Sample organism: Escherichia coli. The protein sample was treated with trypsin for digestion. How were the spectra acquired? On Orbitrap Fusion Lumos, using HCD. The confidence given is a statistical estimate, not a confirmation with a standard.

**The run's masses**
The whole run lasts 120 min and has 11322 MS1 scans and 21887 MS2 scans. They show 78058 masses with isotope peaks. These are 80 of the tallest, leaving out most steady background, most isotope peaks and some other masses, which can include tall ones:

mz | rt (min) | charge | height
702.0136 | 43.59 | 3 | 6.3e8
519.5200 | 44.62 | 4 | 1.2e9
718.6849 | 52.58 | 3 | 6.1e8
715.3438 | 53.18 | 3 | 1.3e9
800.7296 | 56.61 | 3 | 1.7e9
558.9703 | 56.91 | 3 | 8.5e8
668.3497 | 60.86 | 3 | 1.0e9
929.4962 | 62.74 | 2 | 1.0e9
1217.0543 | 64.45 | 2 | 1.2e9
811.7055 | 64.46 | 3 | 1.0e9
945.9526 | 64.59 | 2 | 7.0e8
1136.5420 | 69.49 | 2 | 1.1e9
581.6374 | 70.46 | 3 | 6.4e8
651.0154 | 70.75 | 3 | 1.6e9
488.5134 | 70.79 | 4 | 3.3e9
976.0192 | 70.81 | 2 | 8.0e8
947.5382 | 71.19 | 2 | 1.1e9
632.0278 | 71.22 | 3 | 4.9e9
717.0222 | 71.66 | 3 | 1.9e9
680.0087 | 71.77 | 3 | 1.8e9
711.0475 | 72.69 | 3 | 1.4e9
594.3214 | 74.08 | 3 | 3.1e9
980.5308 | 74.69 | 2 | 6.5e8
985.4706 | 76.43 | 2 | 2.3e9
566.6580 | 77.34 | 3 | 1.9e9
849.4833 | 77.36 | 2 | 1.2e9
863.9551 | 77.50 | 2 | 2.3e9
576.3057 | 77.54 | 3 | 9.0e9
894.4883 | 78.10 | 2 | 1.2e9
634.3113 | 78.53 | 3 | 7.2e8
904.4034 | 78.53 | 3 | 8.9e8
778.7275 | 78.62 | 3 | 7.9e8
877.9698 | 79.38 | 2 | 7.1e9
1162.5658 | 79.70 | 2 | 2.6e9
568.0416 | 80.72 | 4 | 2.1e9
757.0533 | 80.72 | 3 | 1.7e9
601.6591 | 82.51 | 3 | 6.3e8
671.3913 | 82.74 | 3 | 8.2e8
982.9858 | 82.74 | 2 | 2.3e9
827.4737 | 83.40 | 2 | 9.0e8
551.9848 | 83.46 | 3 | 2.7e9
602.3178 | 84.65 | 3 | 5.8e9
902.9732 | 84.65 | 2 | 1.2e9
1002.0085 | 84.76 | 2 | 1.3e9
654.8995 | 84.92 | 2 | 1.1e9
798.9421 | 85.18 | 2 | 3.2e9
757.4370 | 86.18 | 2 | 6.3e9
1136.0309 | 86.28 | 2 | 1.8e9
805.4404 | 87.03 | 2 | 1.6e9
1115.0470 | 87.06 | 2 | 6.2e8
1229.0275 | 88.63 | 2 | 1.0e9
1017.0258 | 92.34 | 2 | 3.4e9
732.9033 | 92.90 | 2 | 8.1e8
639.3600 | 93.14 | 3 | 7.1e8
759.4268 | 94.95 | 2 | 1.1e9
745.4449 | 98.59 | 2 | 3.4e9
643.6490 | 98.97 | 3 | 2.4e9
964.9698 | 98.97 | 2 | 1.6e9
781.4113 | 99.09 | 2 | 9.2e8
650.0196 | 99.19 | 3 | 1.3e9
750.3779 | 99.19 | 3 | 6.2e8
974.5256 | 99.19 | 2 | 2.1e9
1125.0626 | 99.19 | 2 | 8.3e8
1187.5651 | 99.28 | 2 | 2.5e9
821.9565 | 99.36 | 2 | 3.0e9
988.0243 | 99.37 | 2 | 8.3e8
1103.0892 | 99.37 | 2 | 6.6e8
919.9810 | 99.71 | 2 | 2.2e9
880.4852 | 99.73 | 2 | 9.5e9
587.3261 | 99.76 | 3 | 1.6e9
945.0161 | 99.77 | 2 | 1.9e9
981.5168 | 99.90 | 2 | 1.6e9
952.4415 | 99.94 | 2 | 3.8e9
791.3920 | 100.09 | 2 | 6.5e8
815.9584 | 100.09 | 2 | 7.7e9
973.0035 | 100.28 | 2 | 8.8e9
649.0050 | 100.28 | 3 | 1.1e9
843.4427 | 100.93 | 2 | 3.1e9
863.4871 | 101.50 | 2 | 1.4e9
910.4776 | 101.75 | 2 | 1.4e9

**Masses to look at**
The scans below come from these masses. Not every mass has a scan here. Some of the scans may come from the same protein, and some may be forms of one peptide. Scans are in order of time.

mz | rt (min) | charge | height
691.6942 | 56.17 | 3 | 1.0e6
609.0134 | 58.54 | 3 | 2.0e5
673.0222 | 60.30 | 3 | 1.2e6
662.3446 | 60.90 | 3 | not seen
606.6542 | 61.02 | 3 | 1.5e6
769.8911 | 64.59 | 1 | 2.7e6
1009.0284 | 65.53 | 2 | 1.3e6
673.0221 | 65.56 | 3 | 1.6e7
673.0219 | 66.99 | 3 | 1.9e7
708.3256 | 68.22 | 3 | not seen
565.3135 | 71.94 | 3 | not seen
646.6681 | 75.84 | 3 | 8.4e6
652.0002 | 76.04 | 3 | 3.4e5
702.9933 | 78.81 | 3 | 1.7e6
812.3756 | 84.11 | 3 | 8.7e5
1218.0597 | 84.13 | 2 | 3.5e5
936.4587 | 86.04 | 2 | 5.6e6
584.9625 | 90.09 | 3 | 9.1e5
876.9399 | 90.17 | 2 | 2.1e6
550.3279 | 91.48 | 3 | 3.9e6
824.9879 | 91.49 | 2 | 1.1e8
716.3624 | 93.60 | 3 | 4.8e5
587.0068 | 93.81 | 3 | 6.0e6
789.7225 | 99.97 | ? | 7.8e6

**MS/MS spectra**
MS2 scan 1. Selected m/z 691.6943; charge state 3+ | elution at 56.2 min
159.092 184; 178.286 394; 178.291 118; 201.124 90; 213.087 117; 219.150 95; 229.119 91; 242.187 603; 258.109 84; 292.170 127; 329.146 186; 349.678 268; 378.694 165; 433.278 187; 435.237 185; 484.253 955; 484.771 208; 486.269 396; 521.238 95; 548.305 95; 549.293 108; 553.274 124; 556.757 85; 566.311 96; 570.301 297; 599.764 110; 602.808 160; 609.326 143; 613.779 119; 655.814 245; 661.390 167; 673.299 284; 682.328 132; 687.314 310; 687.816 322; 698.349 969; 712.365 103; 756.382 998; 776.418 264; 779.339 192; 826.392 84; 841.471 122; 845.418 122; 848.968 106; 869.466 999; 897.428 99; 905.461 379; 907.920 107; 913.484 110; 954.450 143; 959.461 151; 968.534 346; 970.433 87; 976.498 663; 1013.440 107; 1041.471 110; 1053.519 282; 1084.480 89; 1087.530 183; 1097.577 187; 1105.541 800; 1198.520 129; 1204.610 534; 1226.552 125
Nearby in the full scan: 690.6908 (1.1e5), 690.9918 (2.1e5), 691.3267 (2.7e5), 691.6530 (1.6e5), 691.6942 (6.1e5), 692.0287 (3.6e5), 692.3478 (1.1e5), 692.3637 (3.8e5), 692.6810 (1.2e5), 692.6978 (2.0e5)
Possible sequences:
  RENGLWIVEAEDIDTGKK 99%
From: Aerobic glycerol-3-phosphate dehydrogenase (glpD, P13035)
Ions assigned: imm. W at 159.09 | VE-28 internal at 201.12 | VE internal at 229.12 | b6^2 at 378.69 | y4 at 433.28 | b7^2 at 435.24 | b8^2 at 484.77 | y5 at 548.31 | b9^2 at 549.29 | y10^2 at 553.27 | b5 at 570.30 | y11^2 at 602.81 | y6 at 661.39 | b6 at 756.38 | y7 at 776.42 | a7 at 841.47 | b7 at 869.47 | y8 at 905.46 | b8 at 968.53 | y9 at 976.50 | y10-18 at 1087.53 | b9 at 1097.58 | y10 at 1105.54 | y11 at 1204.61

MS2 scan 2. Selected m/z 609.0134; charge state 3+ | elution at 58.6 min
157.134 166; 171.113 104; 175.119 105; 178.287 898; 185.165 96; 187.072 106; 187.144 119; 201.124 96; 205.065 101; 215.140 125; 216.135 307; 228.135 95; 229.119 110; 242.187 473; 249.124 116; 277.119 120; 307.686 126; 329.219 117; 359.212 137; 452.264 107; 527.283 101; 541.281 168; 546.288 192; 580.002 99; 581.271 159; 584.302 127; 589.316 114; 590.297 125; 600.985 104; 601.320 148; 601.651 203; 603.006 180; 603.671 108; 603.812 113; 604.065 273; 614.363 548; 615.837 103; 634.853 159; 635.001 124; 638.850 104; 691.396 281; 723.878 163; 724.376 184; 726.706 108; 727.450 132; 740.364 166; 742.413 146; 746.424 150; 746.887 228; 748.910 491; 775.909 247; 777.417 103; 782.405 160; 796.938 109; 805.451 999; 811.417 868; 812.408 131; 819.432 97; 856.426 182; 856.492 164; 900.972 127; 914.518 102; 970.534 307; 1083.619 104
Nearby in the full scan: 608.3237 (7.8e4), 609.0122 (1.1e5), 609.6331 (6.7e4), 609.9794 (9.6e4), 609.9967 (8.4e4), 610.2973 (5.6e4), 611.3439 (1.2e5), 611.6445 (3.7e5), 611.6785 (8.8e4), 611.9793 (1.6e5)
Possible sequences:
  SKLDLNALNELPKVDR 99%
From: Phosphoadenosine 5'-phosphosulfate reductase (cysH, P17854)
Ions assigned: y1 at 175.12 | b2 at 216.14 | y5^2 at 307.69 | b3 at 329.22 | b10-17^2 at 541.28 | y15^3 at 580.00 | p-18^3 at 603.01 | y5 at 614.36 | y11^2 at 634.85 | y12^2 at 691.40 | y6 at 727.45 | b7 at 742.41 | y13^2 at 748.91 | y14-17^2 at 796.94 | y14^2 at 805.45 | y7 at 856.49 | y8 at 970.53 | y9 at 1083.62

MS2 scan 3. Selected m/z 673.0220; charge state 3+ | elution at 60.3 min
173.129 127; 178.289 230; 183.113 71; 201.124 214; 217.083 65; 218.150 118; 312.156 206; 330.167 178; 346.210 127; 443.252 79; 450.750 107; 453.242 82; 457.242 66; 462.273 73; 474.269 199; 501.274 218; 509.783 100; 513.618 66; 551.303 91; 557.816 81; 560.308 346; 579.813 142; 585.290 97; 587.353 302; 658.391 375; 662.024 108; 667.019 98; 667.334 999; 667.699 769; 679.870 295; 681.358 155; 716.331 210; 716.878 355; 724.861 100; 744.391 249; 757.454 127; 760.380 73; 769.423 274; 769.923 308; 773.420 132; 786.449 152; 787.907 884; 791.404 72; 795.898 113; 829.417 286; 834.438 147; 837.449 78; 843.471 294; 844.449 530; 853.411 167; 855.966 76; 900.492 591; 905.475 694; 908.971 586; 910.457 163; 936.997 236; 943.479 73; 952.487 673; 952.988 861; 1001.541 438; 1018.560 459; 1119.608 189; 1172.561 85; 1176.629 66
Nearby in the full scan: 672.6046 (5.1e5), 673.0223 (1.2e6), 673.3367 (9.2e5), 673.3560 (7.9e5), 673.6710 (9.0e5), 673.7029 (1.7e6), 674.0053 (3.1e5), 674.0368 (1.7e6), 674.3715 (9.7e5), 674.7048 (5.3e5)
Possible sequences: unidentified

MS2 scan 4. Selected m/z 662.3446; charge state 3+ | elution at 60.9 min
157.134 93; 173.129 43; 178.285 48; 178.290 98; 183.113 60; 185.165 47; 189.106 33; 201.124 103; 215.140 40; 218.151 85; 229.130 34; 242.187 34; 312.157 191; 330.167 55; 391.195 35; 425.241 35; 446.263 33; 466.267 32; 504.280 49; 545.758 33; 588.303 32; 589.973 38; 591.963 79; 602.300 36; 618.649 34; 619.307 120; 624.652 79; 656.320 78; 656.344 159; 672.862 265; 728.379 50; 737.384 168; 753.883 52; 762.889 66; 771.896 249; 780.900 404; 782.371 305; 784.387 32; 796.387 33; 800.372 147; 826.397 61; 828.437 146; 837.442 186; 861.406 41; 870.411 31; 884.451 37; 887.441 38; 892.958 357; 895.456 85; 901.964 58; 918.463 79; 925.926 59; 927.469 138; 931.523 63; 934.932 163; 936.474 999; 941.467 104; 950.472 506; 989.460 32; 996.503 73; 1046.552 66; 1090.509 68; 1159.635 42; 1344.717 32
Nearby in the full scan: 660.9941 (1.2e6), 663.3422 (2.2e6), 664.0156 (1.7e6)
Possible sequences:
  ISELS[Dehydrated]EGQIDTLRDEVAK 45%
  ISELSE[Dehydrated]GQIDTLRDEVAK 30%
  ISE[Dehydrated]LSEGQIDTLRDEVAK 5%
  anything else 20%
Same sequence; the site is what is uncertain.
From: Small ribosomal subunit protein uS13 (rpsM, P0A7T1)
Ions assigned for the leading candidate: a2 at 173.13 | b2-18 at 183.11 | b2 at 201.12 | TL internal at 215.14 | y2 at 218.15 | b3-18 at 312.16 | b3 at 330.17 | b4-18 at 425.24 | y4 at 446.26 | y8^2 at 466.27 | y17^3 at 624.65 | p-18^3 at 656.34 | y12^2 at 672.86 | y13-18^2 at 728.38 | y13^2 at 737.38 | y14-18^2 at 762.89 | y14^2 at 771.90 | b8 at 826.40 | y15^2 at 828.44 | b16^2 at 884.45 | y16^2 at 892.96 | y17-18^2 at 927.47 | y8 at 931.52 | y17^2 at 936.47 | y9 at 1046.55 | y10 at 1159.64 | y12 at 1344.72

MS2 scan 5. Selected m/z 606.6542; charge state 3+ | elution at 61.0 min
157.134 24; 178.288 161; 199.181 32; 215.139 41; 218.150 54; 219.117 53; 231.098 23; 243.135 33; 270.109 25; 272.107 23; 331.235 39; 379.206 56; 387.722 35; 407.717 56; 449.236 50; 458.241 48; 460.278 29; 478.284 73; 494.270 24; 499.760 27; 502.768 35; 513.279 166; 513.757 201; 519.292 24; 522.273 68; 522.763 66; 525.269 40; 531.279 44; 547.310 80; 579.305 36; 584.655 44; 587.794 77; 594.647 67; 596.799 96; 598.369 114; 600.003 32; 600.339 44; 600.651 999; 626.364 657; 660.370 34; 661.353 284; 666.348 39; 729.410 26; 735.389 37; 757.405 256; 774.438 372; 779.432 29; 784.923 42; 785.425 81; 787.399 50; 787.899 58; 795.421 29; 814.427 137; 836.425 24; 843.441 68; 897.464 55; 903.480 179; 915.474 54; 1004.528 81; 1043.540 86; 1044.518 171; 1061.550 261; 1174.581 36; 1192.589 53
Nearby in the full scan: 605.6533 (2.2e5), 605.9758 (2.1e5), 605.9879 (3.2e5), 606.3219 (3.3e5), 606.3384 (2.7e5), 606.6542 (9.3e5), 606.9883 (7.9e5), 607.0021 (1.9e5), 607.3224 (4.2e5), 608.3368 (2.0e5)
Possible sequences:
  RGELGIMGTELNSELAK 99%
From: Periplasmic serine endoprotease DegP (degP, P0C0V1)
Ions assigned: EL-28 internal at 215.14 | y2 at 218.15 | TE internal at 231.10 | EL internal at 243.14 | y3 at 331.24 | b7^2 at 379.21 | y7^2 at 387.72 | b8^2 at 407.72 | b9-18^2 at 449.24 | b9^2 at 458.24 | y4 at 460.28 | y9^2 at 502.77 | b5 at 513.28 | b10-18^2 at 513.76 | y10-18^2 at 522.27 | b10^2 at 522.76 | y10^2 at 531.28 | y5 at 547.31 | b11^2 at 579.31 | y11-18^2 at 587.79 | y11^2 at 596.80 | a6 at 598.37 | p-18^3 at 600.65 | b6 at 626.36 | y6 at 661.35 | a7 at 729.41 | b7 at 757.41 | y7 at 774.44 | b8 at 814.43 | b16^2 at 836.43 | b9-18 at 897.46 | y8 at 903.48 | b9 at 915.47 | y9 at 1004.53 | y10-18 at 1043.54 | b10 at 1044.52 | y10 at 1061.55 | y11-18 at 1174.58 | y11 at 1192.59

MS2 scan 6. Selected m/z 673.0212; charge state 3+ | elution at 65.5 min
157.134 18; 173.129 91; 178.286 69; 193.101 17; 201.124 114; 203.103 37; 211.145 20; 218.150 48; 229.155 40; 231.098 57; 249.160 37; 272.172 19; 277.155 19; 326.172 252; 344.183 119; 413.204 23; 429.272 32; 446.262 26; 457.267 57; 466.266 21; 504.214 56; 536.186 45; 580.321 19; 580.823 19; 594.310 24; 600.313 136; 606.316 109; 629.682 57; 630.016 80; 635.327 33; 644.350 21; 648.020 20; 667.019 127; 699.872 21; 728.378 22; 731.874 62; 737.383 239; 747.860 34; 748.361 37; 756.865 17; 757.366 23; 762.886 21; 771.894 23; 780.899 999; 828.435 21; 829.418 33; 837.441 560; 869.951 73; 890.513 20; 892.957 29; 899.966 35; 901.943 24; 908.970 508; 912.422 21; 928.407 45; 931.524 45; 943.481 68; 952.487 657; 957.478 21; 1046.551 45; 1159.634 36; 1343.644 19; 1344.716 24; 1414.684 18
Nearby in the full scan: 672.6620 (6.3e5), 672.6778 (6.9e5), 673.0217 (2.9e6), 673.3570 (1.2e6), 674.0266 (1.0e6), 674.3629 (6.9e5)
Possible sequences:
  ISE[Methyl]LSEGQIDTLRDEVAK 90%
From: Small ribosomal subunit protein uS13 (rpsM, P0A7T1)
Ions assigned: a2 at 173.13 | b2 at 201.12 | SE[Methyl]-28 internal at 203.10 | y2 at 218.15 | SE[Methyl] internal at 231.10 | b3-18 at 326.17 | b3 at 344.18 | a4 at 429.27 | y4 at 446.26 | b4 at 457.27 | y8^2 at 466.27 | y10^2 at 580.32 | y10^2 13C at 580.82 | y16^3 at 606.32 | y17^3 at 635.33 | y11^2 at 644.35 | p-18^3 at 667.02 | y13-18^2 at 728.38 | y13^2 at 737.38 | y14-18^2 at 771.89 | y14^2 at 780.90 | y15-18^2 at 828.44 | y15^2 at 837.44 | y16-18^2 at 899.97 | y16^2 at 908.97 | y8 at 931.52 | y17-18^2 at 943.48 | y17^2 at 952.49 | y9 at 1046.55 | y10 at 1159.63 | y12 at 1344.72

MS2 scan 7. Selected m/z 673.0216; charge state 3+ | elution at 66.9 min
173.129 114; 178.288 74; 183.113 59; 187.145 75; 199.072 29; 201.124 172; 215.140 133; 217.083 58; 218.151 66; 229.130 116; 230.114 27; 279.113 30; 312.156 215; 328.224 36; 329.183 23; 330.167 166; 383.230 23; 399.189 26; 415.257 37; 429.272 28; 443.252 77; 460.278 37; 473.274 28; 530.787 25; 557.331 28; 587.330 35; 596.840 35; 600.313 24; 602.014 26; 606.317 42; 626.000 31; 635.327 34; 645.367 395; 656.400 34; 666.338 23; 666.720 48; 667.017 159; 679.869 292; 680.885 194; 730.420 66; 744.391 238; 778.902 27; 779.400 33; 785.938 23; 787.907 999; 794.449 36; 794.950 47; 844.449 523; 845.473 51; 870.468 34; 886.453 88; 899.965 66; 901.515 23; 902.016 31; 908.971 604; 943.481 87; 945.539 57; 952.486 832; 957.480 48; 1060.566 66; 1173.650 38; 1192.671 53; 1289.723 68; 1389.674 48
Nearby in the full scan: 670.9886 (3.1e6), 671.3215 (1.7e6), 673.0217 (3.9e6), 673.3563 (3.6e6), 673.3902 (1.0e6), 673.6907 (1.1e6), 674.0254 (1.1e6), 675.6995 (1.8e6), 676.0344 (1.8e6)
The same precursor as scan 6. A modification may sit on another residue here, which would move the fragments between the two sites. The peaks in common include scan 6's b2, y2, y16^2, y16^3, y17^2 and y17^3.
Possible sequences:
  ISELSEGQIDTLRDE[Methyl]VAK 80%
  anything else 20%
From: Small ribosomal subunit protein uS13 (rpsM, P0A7T1), if the peptide is right
Ions assigned: a2 at 173.13 | b2-18 at 183.11 | TL-28 internal at 187.15 | SE-18 internal at 199.07 | b2 at 201.12 | TL internal at 215.14 | SE internal at 217.08 | y2 at 218.15 | b3-18 at 312.16 | b3 at 330.17 | a4 at 415.26 | b4 at 443.25 | y4 at 460.28 | y8^2 at 473.27 | y9^2 at 530.79 | y10^2 at 587.33 | y16^3 at 606.32 | y17^3 at 635.33 | p-18^3 at 667.02 | y12^2 at 679.87 | y13^2 at 744.39 | y14-18^2 at 778.90 | b14^2 at 779.40 | y14^2 at 787.91 | y15^2 at 844.45 | y16-18^2 at 899.97 | y16^2 at 908.97 | y17-18^2 at 943.48 | y8 at 945.54 | y17^2 at 952.49 | y9 at 1060.57 | y10 at 1173.65

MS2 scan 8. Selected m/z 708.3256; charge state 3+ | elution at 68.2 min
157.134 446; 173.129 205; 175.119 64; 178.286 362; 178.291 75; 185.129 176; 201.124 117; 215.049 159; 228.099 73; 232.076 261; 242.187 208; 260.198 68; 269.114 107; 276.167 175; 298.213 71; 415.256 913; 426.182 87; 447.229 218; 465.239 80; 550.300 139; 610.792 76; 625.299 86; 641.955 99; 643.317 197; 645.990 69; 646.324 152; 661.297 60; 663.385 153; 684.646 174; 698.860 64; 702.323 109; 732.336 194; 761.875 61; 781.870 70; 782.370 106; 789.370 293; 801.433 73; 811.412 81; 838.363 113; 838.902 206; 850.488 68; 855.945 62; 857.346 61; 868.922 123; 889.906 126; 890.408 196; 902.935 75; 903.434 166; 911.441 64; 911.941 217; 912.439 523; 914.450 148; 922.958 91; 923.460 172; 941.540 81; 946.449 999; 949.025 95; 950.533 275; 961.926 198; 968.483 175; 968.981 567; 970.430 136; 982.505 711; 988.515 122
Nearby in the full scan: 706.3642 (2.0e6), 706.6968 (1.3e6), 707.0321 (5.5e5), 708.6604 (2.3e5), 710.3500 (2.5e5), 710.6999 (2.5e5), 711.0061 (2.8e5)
Possible sequences:
  AC[Carbamidomethyl]SQVDELHIIM[Oxidation]GFDDTR 99%
From: Trifunctional NAD biosynthesis/regulator protein NadR (nadR, P27278)
Ions assigned: y1 at 175.12 | b2 at 232.08 | y2 at 276.17 | y10^2 at 610.79 | b11-17^2 at 625.30 | y17^3 at 684.65 | p-18^3 at 702.32 | y13^2 at 789.37 | y14^2 at 838.90 | y7 at 857.35 | y15^2 at 902.94 | y16-64^2 at 914.45 | y16^2 at 946.45 | y8 at 970.43

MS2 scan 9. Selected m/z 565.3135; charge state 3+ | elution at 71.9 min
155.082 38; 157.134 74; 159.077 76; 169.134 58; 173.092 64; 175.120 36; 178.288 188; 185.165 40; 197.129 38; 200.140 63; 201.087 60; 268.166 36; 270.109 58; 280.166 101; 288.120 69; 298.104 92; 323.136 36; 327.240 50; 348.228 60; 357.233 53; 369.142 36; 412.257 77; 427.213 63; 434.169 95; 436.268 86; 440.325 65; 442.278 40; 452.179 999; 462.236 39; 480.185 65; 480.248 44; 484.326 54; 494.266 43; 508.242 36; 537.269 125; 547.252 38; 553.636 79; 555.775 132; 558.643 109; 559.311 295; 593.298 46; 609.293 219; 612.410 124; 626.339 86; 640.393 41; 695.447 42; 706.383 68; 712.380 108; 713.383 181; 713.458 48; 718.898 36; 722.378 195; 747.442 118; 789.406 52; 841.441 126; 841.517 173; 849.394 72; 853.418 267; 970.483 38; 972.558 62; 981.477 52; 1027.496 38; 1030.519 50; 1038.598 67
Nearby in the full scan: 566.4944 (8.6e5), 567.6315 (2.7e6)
Possible sequences:
  KVVITATQMLDSM[Oxidation]IK 99%
From: Pyruvate kinase I (pykF, P0AD62)
Ions assigned: b3 at 327.24 | b7-18^2 at 348.23 | b7^2 at 357.23 | b8-18^2 at 412.26 | y7^2 at 427.21 | b4 at 440.33 | y4 at 494.27 | p-18^3 at 559.31 | y5 at 609.29 | b6 at 612.41 | b7-18 at 695.45 | b7 at 713.46 | y6 at 722.38 | b8 at 841.52 | y7 at 853.42 | b9 at 972.56 | y8 at 981.48

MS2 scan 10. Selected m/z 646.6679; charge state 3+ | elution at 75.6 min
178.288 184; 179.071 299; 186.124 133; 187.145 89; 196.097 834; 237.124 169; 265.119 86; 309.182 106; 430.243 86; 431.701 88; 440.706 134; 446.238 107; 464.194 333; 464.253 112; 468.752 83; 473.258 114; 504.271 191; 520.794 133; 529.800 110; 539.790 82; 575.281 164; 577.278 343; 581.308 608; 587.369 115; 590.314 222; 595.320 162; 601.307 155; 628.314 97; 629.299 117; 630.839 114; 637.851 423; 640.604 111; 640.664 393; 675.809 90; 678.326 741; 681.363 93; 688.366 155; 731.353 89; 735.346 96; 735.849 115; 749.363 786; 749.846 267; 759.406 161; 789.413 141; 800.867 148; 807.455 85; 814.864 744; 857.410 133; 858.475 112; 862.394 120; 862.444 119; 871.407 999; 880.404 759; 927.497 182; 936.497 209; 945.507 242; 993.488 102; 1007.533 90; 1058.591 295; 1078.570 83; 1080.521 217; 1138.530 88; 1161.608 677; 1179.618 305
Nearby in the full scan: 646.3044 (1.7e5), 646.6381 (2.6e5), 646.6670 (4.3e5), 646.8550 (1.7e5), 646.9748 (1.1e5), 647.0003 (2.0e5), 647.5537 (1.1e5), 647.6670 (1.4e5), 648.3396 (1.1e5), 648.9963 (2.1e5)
Possible sequences:
  GKYPLEAVSIMATIC[Carbamidomethyl]ER 99%
From: Pyruvate kinase I (pykF, P0AD62)
Ions assigned: b2 at 186.12 | y7-18^2 at 431.70 | y7^2 at 440.71 | b4 at 446.24 | y3 at 464.19 | b9-18^2 at 464.25 | b9^2 at 473.26 | b10-18^2 at 520.79 | b10^2 at 529.80 | y4 at 577.28 | b11^2 at 595.32 | b12^2 at 630.84 | p-18^3 at 640.66 | y5 at 678.33 | b13^2 at 681.36 | b6 at 688.37 | y6-18 at 731.35 | y6 at 749.36 | b7 at 759.41 | b8 at 858.48 | y7-18 at 862.39 | y7 at 880.40 | b9-18 at 927.50 | b9 at 945.51 | y8 at 993.49 | b10 at 1058.59 | y9 at 1080.52

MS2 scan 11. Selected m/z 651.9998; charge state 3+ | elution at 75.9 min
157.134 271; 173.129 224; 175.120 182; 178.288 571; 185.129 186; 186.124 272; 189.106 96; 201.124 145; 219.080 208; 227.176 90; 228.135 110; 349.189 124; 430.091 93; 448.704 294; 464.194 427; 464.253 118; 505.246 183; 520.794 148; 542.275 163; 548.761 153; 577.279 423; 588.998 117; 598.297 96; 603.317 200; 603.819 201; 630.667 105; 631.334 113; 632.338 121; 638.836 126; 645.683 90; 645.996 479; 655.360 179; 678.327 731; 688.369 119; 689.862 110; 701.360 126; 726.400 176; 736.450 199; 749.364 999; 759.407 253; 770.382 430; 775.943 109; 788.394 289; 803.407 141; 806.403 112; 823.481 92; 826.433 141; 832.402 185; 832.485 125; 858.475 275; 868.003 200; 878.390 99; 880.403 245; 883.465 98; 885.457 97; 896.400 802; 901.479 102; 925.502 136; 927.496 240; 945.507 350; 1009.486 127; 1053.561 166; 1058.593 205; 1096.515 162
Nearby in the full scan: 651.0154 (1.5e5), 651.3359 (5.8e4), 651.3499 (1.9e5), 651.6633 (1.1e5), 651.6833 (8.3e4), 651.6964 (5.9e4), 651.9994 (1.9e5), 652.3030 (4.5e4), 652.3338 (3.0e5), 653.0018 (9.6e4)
Compared with scan 10, this peptide measures about 16.00 Da heavier. The peaks in common include that scan's b7, b8, b9, b10, y3, y4, y5 and y6. Shifted by that mass, divided by the ion's charge: scan 10's b11^2 to 603.32, b12^2 to 638.84, y7 to 896.40, y7^2 to 448.70, y8 to 1009.49.
Possible sequences:
  GKYPLEAVSIM[Oxidation]ATIC[Carbamidomethyl]ER 99%
From: Pyruvate kinase I (pykF, P0AD62)
Ions assigned: SI-28 internal at 173.13 | y1 at 175.12 | b2 at 186.12 | SI internal at 201.12 | M[Oxidation]A internal at 219.08 | b3 at 349.19 | y7^2 at 448.70 | y3 at 464.19 | b9-18^2 at 464.25 | y8^2 at 505.25 | b10-18^2 at 520.79 | y9^2 at 548.76 | y4 at 577.28 | y10^2 at 598.30 | b11^2 at 603.32 | b11^2 13C at 603.82 | p-64^3 at 630.67 | b12^2 at 638.84 | p-18^3 at 646.00 | y5 at 678.33 | b6 at 688.37 | y6 at 749.36 | b7 at 759.41 | y14^2 at 803.41 | y7-64 at 832.40 | b8 at 858.48 | y7-18 at 878.39 | y7 at 896.40 | b9-18 at 927.50 | b9 at 945.51 | y8 at 1009.49 | b10 at 1058.59 | y9 at 1096.52

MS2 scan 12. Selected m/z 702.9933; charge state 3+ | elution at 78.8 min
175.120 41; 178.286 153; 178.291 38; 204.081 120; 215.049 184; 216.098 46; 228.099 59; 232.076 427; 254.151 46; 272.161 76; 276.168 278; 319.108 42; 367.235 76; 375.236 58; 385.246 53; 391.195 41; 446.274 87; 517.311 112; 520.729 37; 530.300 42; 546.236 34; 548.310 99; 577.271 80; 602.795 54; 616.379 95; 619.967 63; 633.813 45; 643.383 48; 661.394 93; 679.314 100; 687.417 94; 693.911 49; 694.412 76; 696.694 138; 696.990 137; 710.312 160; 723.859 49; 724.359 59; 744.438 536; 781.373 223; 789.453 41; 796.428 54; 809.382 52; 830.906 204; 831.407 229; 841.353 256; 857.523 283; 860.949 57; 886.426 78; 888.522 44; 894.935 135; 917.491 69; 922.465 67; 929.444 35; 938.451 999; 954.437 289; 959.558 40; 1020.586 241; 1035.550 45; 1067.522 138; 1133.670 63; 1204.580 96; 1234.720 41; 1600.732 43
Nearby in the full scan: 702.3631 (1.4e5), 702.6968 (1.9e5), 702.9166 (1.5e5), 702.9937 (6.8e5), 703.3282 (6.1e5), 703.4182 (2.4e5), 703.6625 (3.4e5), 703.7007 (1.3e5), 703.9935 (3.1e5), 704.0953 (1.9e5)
Relative to scan 8, the neutral mass is about 16.00 Da lighter. Recurring here: that scan's b2, y1 and y2. Moved by the same mass, divided by the ion's charge: that scan's y7 to 841.35, y8 to 954.44, y10^2 to 602.80, y13^2 to 781.37, y14^2 to 830.91.
Possible sequences:
  AC[Carbamidomethyl]SQVDELHIIMGFDDTR 99%
From: Trifunctional NAD biosynthesis/regulator protein NadR (nadR, P27278)
Ions assigned: y1 at 175.12 | a2 at 204.08 | SQ internal at 216.10 | b2 at 232.08 | y2 at 276.17 | b3 at 319.11 | y3 at 391.20 | b9^2 at 520.73 | b5 at 546.24 | b10^2 at 577.27 | y10^2 at 602.80 | b11^2 at 633.81 | y17^3 at 679.31 | p-18^3 at 696.99 | y6 at 710.31 | y12^2 at 723.86 | y12^2 13C at 724.36 | y13^2 at 781.37 | y14^2 at 830.91 | y14^2 13C at 831.41 | y7 at 841.35 | y15-17^2 at 886.43 | y15^2 at 894.94 | y16-18^2 at 929.44 | y16^2 at 938.45 | y8 at 954.44 | y9 at 1067.52 | y10 at 1204.58

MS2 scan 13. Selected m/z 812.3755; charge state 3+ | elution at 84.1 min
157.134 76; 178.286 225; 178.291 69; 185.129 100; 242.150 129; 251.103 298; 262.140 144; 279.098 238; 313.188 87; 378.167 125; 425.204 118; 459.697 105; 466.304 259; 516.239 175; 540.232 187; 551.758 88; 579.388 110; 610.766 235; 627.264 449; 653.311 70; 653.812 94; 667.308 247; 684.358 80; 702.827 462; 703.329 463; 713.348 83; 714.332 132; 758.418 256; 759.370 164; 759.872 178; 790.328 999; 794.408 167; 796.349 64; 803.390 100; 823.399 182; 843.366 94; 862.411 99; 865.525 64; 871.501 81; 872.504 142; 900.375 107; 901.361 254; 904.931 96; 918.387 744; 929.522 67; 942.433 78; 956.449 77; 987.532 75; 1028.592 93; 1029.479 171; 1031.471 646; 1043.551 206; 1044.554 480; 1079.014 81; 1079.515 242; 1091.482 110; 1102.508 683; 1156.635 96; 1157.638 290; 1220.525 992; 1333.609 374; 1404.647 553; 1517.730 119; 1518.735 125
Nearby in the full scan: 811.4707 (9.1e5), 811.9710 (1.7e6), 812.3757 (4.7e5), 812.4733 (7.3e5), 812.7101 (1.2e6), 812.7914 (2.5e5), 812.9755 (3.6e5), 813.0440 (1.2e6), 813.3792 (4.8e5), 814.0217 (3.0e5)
Possible sequences:
  DYVFSHLGGDEIALQYSDYDK 99%
From: Trifunctional NAD biosynthesis/regulator protein NadR (nadR, P27278)
Ions assigned: IA-28 internal at 157.13 | IA internal at 185.13 | LQ internal at 242.15 | a2 at 251.10 | y2 at 262.14 | b2 at 279.10 | ALQ internal at 313.19 | b3 at 378.17 | y3 at 425.20 | y7^2 at 459.70 | y8^2 at 516.24 | y4 at 540.23 | y9^2 at 551.76 | b11^2 at 610.77 | y5 at 627.26 | b12^2 at 667.31 | b13^2 at 702.83 | b13^2 13C at 703.33 | b14^2 at 759.37 | b14^2 13C at 759.87 | y6 at 790.33 | b15^2 at 823.40 | b7 at 862.41 | y7-18 at 900.38 | y7-17 at 901.36 | b16^2 at 904.93 | y7 at 918.39 | y18^2 at 1029.48 | y8 at 1031.47 | y19^2 at 1079.01 | b10 at 1091.48 | y9 at 1102.51 | b11 at 1220.53 | b12 at 1333.61 | b13 at 1404.65 | b14 at 1517.73 | b14 13C at 1518.74

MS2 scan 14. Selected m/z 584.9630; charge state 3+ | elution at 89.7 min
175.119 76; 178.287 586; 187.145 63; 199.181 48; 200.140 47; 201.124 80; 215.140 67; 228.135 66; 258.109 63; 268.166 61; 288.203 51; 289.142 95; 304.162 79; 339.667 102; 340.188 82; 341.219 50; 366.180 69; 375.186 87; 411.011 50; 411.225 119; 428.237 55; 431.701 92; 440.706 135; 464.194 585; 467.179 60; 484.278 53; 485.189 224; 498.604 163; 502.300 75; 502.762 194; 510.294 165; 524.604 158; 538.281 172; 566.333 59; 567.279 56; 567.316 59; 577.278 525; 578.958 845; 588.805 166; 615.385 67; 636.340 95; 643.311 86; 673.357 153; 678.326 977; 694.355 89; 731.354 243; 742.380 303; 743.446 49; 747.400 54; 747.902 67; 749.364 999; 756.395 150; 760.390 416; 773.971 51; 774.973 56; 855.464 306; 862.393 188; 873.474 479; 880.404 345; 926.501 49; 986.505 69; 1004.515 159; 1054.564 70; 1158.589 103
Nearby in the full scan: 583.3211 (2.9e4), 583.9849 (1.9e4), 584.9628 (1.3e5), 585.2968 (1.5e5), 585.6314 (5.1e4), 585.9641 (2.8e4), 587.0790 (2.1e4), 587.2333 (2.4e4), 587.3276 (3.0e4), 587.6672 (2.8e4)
Relative to scan 10, the neutral mass is about 185.11 Da lighter. Recurring here: that scan's y3, y4, y5, y6, y7 and y7^2. Moved by the same mass: that scan's b8 to 673.36 (b6 here), b9 to 760.39 (b7 here), b10 to 873.47 (b8 here).
Possible sequences:
  YPLEAVSIMATIC[Carbamidomethyl]ER 98%
From: Pyruvate kinase I (pykF, P0AD62)
Ions assigned: y1 at 175.12 | TI-28 internal at 187.15 | SI internal at 201.12 | TI internal at 215.14 | y4^2 at 289.14 | y2 at 304.16 | y5^2 at 339.67 | PLE internal at 340.19 | y6-18^2 at 366.18 | y6^2 at 375.19 | PLEA internal at 411.23 | y7-18^2 at 431.70 | y7^2 at 440.71 | y3 at 464.19 | PLEAV internal at 510.29 | y4 at 577.28 | p-18^3 at 578.96 | b6 at 673.36 | y5 at 678.33 | y6-18 at 731.35 | b7-18 at 742.38 | y6 at 749.36 | b7 at 760.39 | b8-18 at 855.46 | y7-18 at 862.39 | b8 at 873.47 | y7 at 880.40 | b9-18 at 986.51 | b9 at 1004.52 | b11-18 at 1158.59

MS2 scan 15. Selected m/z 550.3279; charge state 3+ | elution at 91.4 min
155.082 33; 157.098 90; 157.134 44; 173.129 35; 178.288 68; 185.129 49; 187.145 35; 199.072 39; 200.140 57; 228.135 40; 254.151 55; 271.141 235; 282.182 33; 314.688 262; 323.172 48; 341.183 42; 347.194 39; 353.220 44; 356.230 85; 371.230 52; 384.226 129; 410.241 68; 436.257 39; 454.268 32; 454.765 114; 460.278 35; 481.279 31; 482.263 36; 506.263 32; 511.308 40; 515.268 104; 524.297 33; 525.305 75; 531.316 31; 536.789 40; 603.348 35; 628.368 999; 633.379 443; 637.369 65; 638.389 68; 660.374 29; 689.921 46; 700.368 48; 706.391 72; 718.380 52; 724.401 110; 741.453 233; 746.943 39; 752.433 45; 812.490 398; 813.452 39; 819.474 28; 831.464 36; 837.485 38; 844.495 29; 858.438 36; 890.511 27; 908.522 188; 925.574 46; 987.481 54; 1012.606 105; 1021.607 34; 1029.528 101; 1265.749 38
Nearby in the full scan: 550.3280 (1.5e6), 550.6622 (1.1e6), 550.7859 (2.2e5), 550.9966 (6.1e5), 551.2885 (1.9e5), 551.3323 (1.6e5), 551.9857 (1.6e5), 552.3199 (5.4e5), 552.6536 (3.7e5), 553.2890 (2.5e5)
Possible sequences:
  GVNLPGVSIALPALAEK 99%
From: Pyruvate kinase I (pykF, P0AD62)
Ions assigned: PG internal at 155.08 | b2 at 157.10 | IA-28 internal at 157.13 | IA internal at 185.13 | NL-28 internal at 200.14 | NL internal at 228.14 | PGV internal at 254.15 | b3 at 271.14 | ALP internal at 282.18 | y6^2 at 314.69 | PGVS internal at 341.18 | y3 at 347.19 | ALPA internal at 353.22 | a4 at 356.23 | y7^2 at 371.23 | b4 at 384.23 | PGVSI internal at 454.27 | y4 at 460.28 | b5 at 481.28 | PALAE internal at 482.26 | PGVSIA internal at 525.31 | y5 at 531.32 | y6 at 628.37 | y13^2 at 633.38 | b7 at 637.37 | y14^2 at 689.92 | b8-18 at 706.39 | b8 at 724.40 | y7 at 741.45 | y15^2 at 746.94 | y8 at 812.49 | b9-18 at 819.47 | b9 at 837.49 | b10-18 at 890.51 | b10 at 908.52 | y9 at 925.57 | y10 at 1012.61 | b11 at 1021.61 | y13 at 1265.75

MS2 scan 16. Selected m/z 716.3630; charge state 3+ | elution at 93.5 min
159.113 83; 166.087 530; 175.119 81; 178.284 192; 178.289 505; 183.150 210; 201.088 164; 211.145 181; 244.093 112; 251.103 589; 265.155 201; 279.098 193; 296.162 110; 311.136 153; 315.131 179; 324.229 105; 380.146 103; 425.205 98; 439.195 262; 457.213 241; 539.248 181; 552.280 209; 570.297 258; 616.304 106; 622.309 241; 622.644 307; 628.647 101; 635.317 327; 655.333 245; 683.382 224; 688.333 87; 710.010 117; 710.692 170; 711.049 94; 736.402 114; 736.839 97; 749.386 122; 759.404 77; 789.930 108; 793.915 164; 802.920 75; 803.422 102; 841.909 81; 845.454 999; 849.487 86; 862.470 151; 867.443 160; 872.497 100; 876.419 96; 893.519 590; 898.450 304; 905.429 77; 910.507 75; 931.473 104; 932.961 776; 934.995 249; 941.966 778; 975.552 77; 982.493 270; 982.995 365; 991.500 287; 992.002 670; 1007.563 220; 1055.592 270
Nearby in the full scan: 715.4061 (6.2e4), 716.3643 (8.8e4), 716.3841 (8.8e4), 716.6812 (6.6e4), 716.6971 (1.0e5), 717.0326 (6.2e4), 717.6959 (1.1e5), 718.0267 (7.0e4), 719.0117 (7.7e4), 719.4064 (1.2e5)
Possible sequences:
  DYTLDIHDENGKAPLLSVF 90%
From: Aerobic glycerol-3-phosphate dehydrogenase (glpD, P13035)
Ions assigned: y1 at 166.09 | a2 at 251.10 | y2 at 265.16 | b2 at 279.10 | PLL internal at 324.23 | b3 at 380.15 | p-17^3 at 710.69 | b13^2 at 736.84 | b15^2 at 841.91 | b16^2 at 898.45 | b17-18^2 at 932.96 | y17^2 at 935.00 | b17^2 at 941.97 | b18-18^2 at 982.49 | b18-17^2 at 983.00 | b18^2 at 991.50 | b18^2 13C at 992.00

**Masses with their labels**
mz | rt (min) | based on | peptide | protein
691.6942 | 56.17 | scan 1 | RENGLWIVEAEDIDTGKK | glpD
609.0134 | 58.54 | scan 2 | SKLDLNALNELPKVDR | cysH
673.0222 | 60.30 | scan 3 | no label | -
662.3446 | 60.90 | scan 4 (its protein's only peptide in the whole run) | ISELS[Dehydrated]EGQIDTLRDEVAK (site uncertain) | rpsM (rests on one peptide)
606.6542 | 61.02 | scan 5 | RGELGIMGTELNSELAK | degP
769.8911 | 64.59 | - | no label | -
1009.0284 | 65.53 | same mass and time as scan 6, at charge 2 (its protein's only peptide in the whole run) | ISE[Methyl]LSEGQIDTLRDEVAK | rpsM (rests on one peptide)
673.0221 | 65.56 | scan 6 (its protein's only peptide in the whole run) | ISE[Methyl]LSEGQIDTLRDEVAK | rpsM (rests on one peptide)
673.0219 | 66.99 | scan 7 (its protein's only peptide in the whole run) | ISELSEGQIDTLRDE[Methyl]VAK (uncertain) | rpsM, if the peptide is right (rests on one peptide)
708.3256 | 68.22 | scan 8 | AC[Carbamidomethyl]SQVDELHIIM[Oxidation]GFDDTR | nadR
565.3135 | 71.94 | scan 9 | KVVITATQMLDSM[Oxidation]IK | pykF
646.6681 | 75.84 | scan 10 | GKYPLEAVSIMATIC[Carbamidomethyl]ER | pykF
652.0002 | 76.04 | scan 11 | GKYPLEAVSIM[Oxidation]ATIC[Carbamidomethyl]ER | pykF
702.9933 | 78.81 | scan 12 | AC[Carbamidomethyl]SQVDELHIIMGFDDTR | nadR
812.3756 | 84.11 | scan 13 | DYVFSHLGGDEIALQYSDYDK | nadR
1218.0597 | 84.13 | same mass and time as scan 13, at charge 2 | DYVFSHLGGDEIALQYSDYDK | nadR
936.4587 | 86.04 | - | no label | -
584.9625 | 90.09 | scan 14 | YPLEAVSIMATIC[Carbamidomethyl]ER | pykF
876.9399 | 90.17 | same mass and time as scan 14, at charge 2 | YPLEAVSIMATIC[Carbamidomethyl]ER | pykF
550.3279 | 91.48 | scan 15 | GVNLPGVSIALPALAEK | pykF
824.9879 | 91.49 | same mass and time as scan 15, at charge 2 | GVNLPGVSIALPALAEK | pykF
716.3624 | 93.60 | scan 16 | DYTLDIHDENGKAPLLSVF | glpD
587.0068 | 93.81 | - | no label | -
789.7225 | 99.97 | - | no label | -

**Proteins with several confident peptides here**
- Scans 1 and 16: 2 peptides of Aerobic glycerol-3-phosphate dehydrogenase (glpD, P13035). These scans cover residues 177-194 and 333-351 of its 501 residues.
- Scans 8, 12 and 13: 2 peptides of Trifunctional NAD biosynthesis/regulator protein NadR (nadR, P27278). These scans cover residues 87-104 and 266-286 of its 410 residues.
- Scans 9, 10, 11, 14 and 15: 4 peptides of Pyruvate kinase I (pykF, P0AD62). These scans cover residues 157-173, 272-286 and 318-334 of its 470 residues.